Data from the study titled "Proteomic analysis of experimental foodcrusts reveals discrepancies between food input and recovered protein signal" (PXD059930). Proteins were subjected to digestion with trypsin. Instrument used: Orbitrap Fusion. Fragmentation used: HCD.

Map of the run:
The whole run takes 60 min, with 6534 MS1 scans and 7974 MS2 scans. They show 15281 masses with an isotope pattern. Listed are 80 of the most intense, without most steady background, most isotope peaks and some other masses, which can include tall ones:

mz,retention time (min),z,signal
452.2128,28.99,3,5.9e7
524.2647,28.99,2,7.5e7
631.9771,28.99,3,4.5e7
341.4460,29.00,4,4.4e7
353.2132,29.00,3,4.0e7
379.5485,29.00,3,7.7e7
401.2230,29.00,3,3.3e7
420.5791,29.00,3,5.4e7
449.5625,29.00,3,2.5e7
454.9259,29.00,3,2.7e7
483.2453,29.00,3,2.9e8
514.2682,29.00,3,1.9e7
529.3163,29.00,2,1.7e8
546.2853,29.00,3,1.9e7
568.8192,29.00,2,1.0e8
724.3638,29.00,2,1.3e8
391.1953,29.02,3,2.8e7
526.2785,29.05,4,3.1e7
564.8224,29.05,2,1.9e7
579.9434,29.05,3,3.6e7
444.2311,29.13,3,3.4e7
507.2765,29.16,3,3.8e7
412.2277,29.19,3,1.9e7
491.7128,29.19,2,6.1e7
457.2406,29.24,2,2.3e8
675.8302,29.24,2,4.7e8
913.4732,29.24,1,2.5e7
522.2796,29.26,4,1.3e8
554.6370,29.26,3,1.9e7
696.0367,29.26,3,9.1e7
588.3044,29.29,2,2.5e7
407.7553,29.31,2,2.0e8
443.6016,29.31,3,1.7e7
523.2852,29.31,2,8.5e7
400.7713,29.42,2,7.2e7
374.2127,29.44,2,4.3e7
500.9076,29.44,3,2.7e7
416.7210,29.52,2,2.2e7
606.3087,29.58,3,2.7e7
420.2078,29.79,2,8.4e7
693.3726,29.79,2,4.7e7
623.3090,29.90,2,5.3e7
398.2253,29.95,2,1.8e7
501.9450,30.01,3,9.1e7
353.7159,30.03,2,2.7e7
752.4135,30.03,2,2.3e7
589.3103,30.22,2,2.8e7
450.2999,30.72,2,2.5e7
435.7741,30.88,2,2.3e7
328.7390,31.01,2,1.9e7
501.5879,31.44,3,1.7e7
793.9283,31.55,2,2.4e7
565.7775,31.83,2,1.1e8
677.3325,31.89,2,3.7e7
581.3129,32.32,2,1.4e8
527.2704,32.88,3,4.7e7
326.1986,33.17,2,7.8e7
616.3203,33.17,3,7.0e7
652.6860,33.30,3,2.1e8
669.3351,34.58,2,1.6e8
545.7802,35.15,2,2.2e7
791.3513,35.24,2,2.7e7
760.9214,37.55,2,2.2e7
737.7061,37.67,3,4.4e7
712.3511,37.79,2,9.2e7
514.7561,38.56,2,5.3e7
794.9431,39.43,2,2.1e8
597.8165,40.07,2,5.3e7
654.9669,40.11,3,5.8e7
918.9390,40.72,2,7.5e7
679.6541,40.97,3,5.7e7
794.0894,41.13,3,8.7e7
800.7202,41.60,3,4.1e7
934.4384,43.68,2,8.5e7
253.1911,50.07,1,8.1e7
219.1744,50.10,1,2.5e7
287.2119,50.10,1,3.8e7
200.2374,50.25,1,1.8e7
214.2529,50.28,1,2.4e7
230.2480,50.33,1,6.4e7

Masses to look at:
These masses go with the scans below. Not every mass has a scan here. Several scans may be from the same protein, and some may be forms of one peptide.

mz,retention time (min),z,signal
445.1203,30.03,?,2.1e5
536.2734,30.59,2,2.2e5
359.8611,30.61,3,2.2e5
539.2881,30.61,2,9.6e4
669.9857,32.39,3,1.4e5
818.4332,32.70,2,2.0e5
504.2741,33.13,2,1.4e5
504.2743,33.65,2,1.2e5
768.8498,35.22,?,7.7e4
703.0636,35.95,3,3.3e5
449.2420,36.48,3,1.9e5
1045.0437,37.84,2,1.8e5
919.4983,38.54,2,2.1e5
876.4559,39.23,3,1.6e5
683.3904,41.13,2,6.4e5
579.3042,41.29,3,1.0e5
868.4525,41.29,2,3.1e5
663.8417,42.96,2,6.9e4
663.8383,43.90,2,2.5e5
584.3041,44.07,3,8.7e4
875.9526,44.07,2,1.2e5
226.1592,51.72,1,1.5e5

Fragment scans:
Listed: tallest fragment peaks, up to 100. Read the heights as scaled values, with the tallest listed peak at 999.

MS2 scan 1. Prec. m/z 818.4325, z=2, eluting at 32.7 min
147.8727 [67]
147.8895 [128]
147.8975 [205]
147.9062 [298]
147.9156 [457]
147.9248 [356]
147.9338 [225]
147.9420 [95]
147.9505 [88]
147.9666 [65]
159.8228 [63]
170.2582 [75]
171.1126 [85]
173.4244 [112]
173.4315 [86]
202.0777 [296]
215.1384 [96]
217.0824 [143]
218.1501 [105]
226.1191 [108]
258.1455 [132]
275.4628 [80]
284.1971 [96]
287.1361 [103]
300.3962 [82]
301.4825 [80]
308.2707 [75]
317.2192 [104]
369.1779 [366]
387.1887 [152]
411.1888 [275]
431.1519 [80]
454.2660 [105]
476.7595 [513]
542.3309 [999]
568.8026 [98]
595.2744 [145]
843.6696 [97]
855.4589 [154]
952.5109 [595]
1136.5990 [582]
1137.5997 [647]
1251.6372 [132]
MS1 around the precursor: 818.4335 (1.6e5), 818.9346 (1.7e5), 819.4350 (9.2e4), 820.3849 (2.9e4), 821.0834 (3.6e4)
Candidate: IGLSEPSPPTDPQVAK (confidence 99%)
Peak identities:
171.1126	b2
218.1501	y2
258.1455	internal-GLS
284.1971	b3
317.2192	y3
387.1887	internal-GLSE
411.1888	internal-EPSP
476.7595	y9²⁺
542.3309	y5
568.8026	y11²⁺
595.2744	internal-PSPPTD
855.4589	y8
952.5109	y9
1136.5990	y11
1137.5997	y11 isotope

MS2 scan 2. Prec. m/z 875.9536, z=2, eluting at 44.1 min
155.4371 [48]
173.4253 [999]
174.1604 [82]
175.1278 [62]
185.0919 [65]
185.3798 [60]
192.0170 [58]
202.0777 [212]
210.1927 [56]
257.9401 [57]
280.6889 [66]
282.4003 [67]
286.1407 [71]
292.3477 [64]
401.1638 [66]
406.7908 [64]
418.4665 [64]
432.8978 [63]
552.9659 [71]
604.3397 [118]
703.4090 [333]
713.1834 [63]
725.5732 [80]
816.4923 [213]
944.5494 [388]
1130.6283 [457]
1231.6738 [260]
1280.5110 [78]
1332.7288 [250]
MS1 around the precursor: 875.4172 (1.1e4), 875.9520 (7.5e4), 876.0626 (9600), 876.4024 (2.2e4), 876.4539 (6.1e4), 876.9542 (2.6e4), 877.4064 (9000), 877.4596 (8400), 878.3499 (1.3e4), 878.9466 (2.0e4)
Candidate: DTTTTTWQIVSATVAR (confidence 90%)
Peak identities:
401.1638	b4-H2O
604.3397	y6
703.4090	y7
816.4923	y8
944.5494	y9
1130.6283	y10
1231.6738	y11
1332.7288	y12

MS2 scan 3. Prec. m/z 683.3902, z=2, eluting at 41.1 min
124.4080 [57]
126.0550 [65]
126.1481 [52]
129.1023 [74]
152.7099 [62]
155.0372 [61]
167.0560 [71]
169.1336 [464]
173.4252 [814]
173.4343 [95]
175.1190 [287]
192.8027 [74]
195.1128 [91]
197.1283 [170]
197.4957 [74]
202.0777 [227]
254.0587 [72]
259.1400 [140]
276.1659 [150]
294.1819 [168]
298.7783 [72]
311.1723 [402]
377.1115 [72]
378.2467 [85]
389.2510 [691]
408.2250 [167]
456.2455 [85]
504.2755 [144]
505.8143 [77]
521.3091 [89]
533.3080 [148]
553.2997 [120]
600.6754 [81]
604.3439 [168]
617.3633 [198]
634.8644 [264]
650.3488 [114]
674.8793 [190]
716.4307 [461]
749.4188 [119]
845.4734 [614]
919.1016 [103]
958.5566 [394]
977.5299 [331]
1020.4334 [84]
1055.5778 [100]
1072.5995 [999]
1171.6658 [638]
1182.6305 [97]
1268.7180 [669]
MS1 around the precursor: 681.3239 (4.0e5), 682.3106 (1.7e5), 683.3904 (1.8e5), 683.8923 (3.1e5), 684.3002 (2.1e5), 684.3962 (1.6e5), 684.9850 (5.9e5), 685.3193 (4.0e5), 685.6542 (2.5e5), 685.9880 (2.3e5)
Candidate: PPVNLEVIDITR (confidence 99%)
Peak identities:
169.1336	internal-PV-CO
175.1190	y1
195.1128	b2
197.1283	internal-PV
259.1400	y2-NH3
276.1659	y2
294.1819	b3
311.1723	internal-PVN
389.2510	y3
408.2250	b4
456.2455	internal-VNLE
504.2755	y4
521.3091	b5
553.2997	internal-PVNLE
617.3633	y5
634.8644	y11²⁺
650.3488	b6
674.8793	precursor-NH3²⁺
716.4307	y6
749.4188	b7
845.4734	y7
958.5566	y8
977.5299	b9
1055.5778	y9-NH3
1072.5995	y9
1171.6658	y10
1268.7180	y11

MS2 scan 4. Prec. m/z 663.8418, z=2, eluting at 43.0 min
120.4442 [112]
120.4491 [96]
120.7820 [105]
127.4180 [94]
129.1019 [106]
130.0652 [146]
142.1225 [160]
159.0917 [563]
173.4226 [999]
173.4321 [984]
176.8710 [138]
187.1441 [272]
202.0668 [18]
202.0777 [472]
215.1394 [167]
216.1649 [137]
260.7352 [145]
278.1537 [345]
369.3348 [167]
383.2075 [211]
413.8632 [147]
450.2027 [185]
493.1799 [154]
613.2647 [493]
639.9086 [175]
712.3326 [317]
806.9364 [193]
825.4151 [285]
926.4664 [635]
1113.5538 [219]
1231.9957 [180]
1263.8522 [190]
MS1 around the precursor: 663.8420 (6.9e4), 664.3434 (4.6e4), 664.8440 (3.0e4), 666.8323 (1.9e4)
Candidate: LTWTLVYGDMK (confidence 99%)
Peak identities:
129.1019	y1-H2O
159.0917	imm(W)
187.1441	a2
215.1394	b2
278.1537	y2
383.2075	b3-H2O
450.2027	y4
613.2647	y5
712.3326	y6
825.4151	y7
926.4664	y8

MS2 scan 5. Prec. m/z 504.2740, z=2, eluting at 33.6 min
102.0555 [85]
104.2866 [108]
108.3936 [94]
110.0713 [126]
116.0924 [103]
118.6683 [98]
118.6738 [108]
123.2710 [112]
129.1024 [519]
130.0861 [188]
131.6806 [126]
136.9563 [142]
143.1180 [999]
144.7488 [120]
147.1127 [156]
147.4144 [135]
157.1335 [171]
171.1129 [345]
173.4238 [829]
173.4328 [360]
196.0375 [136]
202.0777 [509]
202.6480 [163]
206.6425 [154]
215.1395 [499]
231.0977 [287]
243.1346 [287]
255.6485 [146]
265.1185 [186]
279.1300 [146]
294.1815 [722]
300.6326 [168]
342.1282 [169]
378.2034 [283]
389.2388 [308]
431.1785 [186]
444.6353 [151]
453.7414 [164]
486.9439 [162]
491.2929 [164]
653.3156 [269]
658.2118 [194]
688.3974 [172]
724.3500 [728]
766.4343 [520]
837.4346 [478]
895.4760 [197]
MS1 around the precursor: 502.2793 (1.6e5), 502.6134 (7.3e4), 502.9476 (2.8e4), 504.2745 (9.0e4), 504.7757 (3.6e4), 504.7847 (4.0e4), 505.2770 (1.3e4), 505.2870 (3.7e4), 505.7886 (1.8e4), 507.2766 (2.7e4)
Candidate: GIIAETEFK (confidence 50%); alternatively GLIAETEFK (confidence 50%)
Leucine and isoleucine cannot be told apart here.
Peak identities for the leading candidate:
102.0555	imm(E)
129.1024	y1-H2O
130.0861	y1-NH3
143.1180	a2
147.1127	y1
171.1129	b2
294.1815	y2
431.1785	internal-AETE
653.3156	y5
724.3500	y6
837.4346	y7

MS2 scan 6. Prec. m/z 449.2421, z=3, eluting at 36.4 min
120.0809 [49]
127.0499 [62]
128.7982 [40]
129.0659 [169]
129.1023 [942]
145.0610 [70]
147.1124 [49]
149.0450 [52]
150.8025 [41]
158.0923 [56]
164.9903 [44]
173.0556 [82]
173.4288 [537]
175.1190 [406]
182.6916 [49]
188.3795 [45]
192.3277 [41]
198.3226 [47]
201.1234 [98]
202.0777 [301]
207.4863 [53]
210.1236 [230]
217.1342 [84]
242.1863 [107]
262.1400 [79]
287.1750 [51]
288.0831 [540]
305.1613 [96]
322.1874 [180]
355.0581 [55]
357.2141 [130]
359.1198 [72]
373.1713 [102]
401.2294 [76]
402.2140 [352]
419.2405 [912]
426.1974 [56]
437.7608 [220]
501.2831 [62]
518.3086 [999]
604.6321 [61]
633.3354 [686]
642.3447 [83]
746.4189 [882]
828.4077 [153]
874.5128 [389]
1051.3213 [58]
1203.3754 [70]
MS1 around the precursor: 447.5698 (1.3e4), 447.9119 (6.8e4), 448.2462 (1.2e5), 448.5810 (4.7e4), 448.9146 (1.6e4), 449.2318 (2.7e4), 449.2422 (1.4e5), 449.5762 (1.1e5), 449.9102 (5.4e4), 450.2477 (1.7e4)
Candidate: AGDDLKIDVPFR (confidence 99%)
Peak identities:
120.0809	imm(F)
129.0659	b2
145.0610	internal-GD-CO
158.0923	y1-NH3
173.0556	internal-GD
175.1190	y1
210.1236	y3²⁺
242.1863	internal-LK
288.0831	internal-GDD
305.1613	y2-NH3
322.1874	y2
357.2141	internal-DLK
359.1198	b4
401.2294	y3-H2O
402.2140	y3-NH3
419.2405	y3
437.7608	y7²⁺
501.2831	y4-NH3
518.3086	y4
633.3354	y5
746.4189	y6
828.4077	b8
874.5128	y7

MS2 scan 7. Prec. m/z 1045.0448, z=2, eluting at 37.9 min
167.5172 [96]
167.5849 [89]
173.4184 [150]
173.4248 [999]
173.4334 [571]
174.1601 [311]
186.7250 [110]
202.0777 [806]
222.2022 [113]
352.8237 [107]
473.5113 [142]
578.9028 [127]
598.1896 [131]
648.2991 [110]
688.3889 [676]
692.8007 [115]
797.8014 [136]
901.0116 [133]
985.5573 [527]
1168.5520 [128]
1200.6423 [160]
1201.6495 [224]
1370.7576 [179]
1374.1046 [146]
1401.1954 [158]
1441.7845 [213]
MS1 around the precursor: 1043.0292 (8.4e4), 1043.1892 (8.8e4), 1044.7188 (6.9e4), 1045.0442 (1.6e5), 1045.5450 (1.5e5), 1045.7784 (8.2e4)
Candidate: VYAENAAGLSQPSIPTELTK (confidence 90%)
Peak identities:
648.2991	b6
688.3889	y6
985.5573	y9
1200.6423	y11
1201.6495	y11 isotope
1370.7576	y13
1441.7845	y14

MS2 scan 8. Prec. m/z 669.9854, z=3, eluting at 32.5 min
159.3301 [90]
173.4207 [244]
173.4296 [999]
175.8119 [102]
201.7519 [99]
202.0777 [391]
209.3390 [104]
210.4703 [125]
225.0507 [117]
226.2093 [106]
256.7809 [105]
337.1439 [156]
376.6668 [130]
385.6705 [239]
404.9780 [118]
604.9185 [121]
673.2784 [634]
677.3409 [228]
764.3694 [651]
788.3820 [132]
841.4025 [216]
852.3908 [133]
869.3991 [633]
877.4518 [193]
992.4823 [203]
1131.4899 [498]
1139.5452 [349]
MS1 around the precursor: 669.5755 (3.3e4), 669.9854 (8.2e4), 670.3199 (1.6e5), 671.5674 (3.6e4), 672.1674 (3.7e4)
Candidate: EREEEPVFDISNEMRK (confidence 90%)
Peak identities:
337.1439	b5²⁺
376.6668	b6-H2O²⁺
385.6705	b6²⁺
673.2784	b5
677.3409	y5
764.3694	y6
788.3820	y13-H2O²⁺
841.4025	a7
869.3991	b7
877.4518	y7
992.4823	y8
1131.4899	b9
1139.5452	y9

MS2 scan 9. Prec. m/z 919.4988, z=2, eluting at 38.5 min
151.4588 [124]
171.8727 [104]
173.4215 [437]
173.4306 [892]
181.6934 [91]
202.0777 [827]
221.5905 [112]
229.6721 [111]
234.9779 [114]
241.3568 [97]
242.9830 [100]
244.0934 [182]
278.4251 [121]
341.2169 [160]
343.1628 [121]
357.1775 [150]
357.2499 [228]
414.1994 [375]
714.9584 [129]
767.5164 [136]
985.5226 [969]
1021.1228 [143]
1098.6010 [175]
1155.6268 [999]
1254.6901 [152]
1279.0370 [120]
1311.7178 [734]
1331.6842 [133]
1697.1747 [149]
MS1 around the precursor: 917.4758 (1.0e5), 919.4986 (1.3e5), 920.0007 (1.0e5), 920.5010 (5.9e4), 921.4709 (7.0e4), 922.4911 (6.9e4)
Candidate: AVNELGVGLPAETTEPIK (confidence 90%)
Peak identities:
244.0934	internal-NE
343.1628	internal-VNE
357.1775	internal-NEL
357.2499	y3
414.1994	b4
985.5226	y9
1098.6010	y10
1155.6268	y11
1254.6901	y12
1311.7178	y13

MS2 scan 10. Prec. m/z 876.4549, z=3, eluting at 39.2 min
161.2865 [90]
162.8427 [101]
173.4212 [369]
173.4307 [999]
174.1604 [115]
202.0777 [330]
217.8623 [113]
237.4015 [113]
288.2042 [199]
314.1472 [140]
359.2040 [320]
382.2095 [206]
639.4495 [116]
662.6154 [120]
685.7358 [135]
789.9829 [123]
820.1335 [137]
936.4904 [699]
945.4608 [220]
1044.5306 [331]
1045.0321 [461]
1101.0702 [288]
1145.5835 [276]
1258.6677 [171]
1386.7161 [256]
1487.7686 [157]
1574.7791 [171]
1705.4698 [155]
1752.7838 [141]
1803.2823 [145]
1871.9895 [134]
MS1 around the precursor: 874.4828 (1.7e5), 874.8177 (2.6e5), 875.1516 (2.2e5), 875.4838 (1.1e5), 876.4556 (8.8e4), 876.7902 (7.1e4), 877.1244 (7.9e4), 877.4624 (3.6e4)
Candidate: NAAGLLSEPSLSTGAITVKDEVDSPR (confidence 90%)
Peak identities:
314.1472	b4
359.2040	y3
936.4904	y18²⁺
945.4608	y8
1044.5306	y9
1101.0702	y21²⁺
1145.5835	y10
1258.6677	y11
1386.7161	y13
1487.7686	y14
1871.9895	y18

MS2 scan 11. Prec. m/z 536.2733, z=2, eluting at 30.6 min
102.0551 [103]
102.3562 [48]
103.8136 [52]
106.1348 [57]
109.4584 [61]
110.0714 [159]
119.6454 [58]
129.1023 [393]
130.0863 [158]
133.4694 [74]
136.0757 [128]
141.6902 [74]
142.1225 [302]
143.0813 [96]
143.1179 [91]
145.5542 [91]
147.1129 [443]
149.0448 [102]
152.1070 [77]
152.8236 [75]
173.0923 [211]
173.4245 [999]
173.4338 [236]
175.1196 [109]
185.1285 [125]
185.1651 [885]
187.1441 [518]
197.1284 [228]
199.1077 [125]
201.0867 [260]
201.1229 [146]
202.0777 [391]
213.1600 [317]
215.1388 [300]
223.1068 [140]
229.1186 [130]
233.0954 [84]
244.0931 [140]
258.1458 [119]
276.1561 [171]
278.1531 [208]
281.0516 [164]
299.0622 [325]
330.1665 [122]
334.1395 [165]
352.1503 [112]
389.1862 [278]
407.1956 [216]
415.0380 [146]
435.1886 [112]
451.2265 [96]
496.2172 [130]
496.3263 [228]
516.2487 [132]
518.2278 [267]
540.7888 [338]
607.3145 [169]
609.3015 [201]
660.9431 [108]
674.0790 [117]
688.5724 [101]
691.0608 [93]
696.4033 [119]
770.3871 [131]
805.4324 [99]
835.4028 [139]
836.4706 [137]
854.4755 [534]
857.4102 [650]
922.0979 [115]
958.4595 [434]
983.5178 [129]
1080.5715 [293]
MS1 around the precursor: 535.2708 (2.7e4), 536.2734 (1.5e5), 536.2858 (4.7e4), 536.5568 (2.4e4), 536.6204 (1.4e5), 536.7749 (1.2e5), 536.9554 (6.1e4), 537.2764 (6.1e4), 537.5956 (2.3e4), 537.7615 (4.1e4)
Candidate: ITSYTVEMK (confidence 99%)
Peak identities:
102.0551	imm(E)
129.1023	y1-H2O
130.0863	y1-NH3
136.0757	imm(Y)
147.1129	y1
187.1441	a2
197.1284	b2-H2O
215.1388	b2
278.1531	y2
330.1665	internal-TVE
334.1395	internal-TSY-H2O
352.1503	internal-TSY
389.1862	y3-H2O
407.1956	y3
607.3145	y5
770.3871	y6
857.4102	y7
958.4595	y8

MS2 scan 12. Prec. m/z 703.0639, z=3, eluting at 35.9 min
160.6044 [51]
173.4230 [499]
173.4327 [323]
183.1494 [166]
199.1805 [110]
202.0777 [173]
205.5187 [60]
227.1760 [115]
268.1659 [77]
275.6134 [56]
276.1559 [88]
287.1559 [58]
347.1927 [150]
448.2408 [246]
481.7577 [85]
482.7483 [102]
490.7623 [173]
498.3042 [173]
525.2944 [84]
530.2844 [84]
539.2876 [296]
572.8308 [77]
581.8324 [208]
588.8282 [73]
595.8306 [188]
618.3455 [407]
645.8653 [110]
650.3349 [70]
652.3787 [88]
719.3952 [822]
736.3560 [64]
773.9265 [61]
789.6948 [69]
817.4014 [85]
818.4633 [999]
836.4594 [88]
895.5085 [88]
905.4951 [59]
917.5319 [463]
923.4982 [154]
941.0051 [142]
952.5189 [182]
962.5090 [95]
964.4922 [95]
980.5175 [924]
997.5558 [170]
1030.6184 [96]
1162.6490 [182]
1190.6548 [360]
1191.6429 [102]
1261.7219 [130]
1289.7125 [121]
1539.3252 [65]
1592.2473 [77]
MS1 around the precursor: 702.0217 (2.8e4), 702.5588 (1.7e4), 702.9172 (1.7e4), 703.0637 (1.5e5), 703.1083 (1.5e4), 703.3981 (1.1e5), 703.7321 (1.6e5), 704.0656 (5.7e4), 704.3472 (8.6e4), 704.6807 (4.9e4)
Candidate: ILDRPGPSSGPLVVTGLTAEK (confidence 99%)
Peak identities:
199.1805	a2
227.1760	b2
268.1659	internal-GPL
276.1559	y2
347.1927	y3
448.2408	y4
481.7577	b10-H2O²⁺
490.7623	b10²⁺
498.3042	b4
530.2844	b11-H2O²⁺
539.2876	b11²⁺
595.8306	b12²⁺
618.3455	y6
652.3787	b6
719.3952	y7
818.4633	y8
836.4594	b8
917.5319	y9
923.4982	b9
941.0051	y19²⁺
952.5189	a10
962.5090	b10-H2O
980.5175	b10
997.5558	y20²⁺
1030.6184	y10
1190.6548	b12
1261.7219	a13
1289.7125	b13

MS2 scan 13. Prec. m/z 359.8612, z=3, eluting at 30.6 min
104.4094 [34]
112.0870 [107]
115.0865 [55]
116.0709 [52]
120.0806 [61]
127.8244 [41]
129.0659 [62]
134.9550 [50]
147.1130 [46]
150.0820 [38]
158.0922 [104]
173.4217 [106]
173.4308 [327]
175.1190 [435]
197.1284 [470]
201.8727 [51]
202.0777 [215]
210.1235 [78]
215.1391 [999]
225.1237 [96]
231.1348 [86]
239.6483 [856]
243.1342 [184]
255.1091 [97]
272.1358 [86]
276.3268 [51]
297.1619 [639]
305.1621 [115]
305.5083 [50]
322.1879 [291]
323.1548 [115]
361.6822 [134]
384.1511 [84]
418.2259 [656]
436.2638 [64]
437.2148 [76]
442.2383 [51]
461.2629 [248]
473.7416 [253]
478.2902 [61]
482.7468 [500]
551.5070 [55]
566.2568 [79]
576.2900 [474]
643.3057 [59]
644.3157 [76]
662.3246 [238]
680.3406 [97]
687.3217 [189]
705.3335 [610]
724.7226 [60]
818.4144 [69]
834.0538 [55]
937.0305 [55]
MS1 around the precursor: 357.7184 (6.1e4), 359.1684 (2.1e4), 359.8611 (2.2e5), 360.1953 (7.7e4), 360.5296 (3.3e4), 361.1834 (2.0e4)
Candidate: IELEDRFR (confidence 99%)
Peak identities:
112.0870	imm(R-NH3)
120.0806	imm(F)
158.0922	y1-NH3
175.1190	y1
215.1391	a2
225.1237	b2-H2O
231.1348	y3-NH3²⁺
239.6483	y3²⁺
243.1342	b2
272.1358	internal-DR
297.1619	y4²⁺
305.1621	y2-NH3
322.1879	y2
361.6822	y5²⁺
418.2259	y6²⁺
461.2629	y3-NH3
473.7416	y7-H2O²⁺
478.2902	y3
482.7468	y7²⁺
576.2900	y4-NH3
705.3335	y5-NH3
818.4144	y6-NH3

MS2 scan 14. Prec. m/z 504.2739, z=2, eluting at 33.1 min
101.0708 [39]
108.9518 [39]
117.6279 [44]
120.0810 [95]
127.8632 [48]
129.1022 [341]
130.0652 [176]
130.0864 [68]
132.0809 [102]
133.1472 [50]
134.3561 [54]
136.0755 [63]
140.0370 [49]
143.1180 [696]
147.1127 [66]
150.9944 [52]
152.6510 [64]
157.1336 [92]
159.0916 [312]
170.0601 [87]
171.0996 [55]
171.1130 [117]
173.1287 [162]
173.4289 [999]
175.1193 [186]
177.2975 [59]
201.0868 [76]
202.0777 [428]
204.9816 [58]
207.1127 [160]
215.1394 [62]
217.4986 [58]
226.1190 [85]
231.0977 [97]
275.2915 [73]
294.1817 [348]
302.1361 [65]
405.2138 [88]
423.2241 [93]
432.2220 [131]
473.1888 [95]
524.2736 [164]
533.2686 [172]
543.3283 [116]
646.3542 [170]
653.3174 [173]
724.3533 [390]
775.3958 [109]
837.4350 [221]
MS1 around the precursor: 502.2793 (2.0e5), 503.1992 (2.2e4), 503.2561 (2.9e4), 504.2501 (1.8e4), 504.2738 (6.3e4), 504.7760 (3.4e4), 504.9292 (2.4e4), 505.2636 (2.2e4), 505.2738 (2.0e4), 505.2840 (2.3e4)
Candidate: GIIAETEFK (confidence 50%); alternatively GLIAETEFK (confidence 50%)
Leucine and isoleucine cannot be told apart here.
Peak identities for the leading candidate:
120.0810	imm(F)
129.1022	y1-H2O
130.0864	y1-NH3
143.1180	a2
147.1127	y1
171.1130	b2
294.1817	y2
302.1361	internal-AET
405.2138	y3-H2O
423.2241	y3
524.2736	y4
653.3174	y5
724.3533	y6
837.4350	y7

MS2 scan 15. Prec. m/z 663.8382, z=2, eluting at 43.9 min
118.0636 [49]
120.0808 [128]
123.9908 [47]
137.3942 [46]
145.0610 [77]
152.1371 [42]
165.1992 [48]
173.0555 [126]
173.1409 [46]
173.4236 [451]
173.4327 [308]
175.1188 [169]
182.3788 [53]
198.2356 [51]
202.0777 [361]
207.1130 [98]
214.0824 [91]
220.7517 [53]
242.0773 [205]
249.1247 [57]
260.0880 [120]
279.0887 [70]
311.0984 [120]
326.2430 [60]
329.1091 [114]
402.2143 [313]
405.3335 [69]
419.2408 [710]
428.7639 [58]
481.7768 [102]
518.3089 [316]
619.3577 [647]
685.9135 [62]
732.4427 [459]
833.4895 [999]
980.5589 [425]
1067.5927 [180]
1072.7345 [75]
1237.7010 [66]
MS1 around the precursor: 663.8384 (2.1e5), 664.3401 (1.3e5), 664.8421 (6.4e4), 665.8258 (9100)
Candidate: DGSSFTLTVPFR (confidence 99%)
Peak identities:
120.0808	imm(F)
145.0610	a2
173.0555	b2
175.1188	y1
242.0773	b3-H2O
249.1247	internal-FT
260.0880	b3
329.1091	b4-H2O
402.2143	y3-NH3
419.2408	y3
481.7768	y8-H2O²⁺
518.3089	y4
619.3577	y5
732.4427	y6
833.4895	y7
980.5589	y8
1067.5927	y9

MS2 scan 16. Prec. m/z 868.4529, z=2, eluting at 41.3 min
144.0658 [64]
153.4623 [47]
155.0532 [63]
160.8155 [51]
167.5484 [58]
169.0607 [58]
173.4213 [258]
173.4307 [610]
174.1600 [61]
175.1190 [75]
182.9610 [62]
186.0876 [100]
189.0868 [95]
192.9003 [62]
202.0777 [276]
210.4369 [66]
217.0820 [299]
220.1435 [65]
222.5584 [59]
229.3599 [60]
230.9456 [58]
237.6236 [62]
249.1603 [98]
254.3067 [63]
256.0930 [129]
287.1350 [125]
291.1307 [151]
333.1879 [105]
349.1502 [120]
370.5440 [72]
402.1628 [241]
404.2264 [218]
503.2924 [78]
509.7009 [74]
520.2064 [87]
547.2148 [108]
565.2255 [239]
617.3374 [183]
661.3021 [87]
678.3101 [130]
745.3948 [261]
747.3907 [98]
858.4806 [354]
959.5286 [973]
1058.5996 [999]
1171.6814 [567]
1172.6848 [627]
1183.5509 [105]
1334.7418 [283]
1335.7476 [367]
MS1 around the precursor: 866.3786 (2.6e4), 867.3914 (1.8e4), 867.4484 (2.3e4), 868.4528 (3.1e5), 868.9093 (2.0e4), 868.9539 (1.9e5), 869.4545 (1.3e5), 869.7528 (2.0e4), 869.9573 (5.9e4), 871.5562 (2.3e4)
Candidate: DTGQYIVTLQNVAGTR (confidence 99%)
Peak identities:
175.1190	y1
186.0876	internal-GQ
189.0868	a2
217.0820	b2
256.0930	b3-H2O
287.1350	internal-TGQ
333.1879	y3
349.1502	internal-GQY
402.1628	b4
404.2264	y4
503.2924	y5
547.2148	b5-H2O
565.2255	b5
617.3374	y6
678.3101	b6
745.3948	y7
858.4806	y8
959.5286	y9
1058.5996	y10
1171.6814	y11
1172.6848	y11 isotope
1334.7418	y12
1335.7476	y12 isotope

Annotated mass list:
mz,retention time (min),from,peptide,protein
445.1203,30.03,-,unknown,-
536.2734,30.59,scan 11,ITSYTVEMK,ttn.2
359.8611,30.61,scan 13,IELEDRFR,ttn.2
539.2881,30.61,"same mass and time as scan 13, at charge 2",IELEDRFR,ttn.2
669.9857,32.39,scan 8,EREEEPVFDISNEMRK,ttn.2
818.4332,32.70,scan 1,IGLSEPSPPTDPQVAK,ttn.2
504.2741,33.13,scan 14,GIIAETEFK (I or L uncertain),ttn.2
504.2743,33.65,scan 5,GIIAETEFK (I or L uncertain),ttn.2
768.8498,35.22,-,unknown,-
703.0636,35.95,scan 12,ILDRPGPSSGPLVVTGLTAEK,ttn.2
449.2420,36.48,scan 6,AGDDLKIDVPFR,ttn.2
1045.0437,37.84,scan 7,VYAENAAGLSQPSIPTELTK,ttn.2
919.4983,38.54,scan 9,AVNELGVGLPAETTEPIK,ttn.2
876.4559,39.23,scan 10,NAAGLLSEPSLSTGAITVKDEVDSPR,ttn.2
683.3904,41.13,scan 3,PPVNLEVIDITR,ttn.2
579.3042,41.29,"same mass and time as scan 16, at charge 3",DTGQYIVTLQNVAGTR,ttn.2
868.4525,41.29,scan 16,DTGQYIVTLQNVAGTR,ttn.2
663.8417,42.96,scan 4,LTWTLVYGDMK,ttn.2
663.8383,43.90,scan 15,DGSSFTLTVPFR,ttn.2
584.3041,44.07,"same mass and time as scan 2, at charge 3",DTTTTTWQIVSATVAR,ttn.2
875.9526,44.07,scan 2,DTTTTTWQIVSATVAR,ttn.2
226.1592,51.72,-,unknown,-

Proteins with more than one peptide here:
- Scans 1, 2, 3, 4, 5, 6, 7, 8, 9, 10, 11, 12, 13, 14, 15 and 16: 15 peptides of Titin isoform X1 (ttn.2, A0A1S3PNJ9, Salmo salar). These scans cover residues 23719-23736, 23772-23780, 23853-23864, 23973-23988, 24084-24092, 24132-24143, 24208-24241, 24301-24316, 24324-24344, 24373-24383, 24502-24521, 24610-24641 and 24647-24658 of its 31676 residues.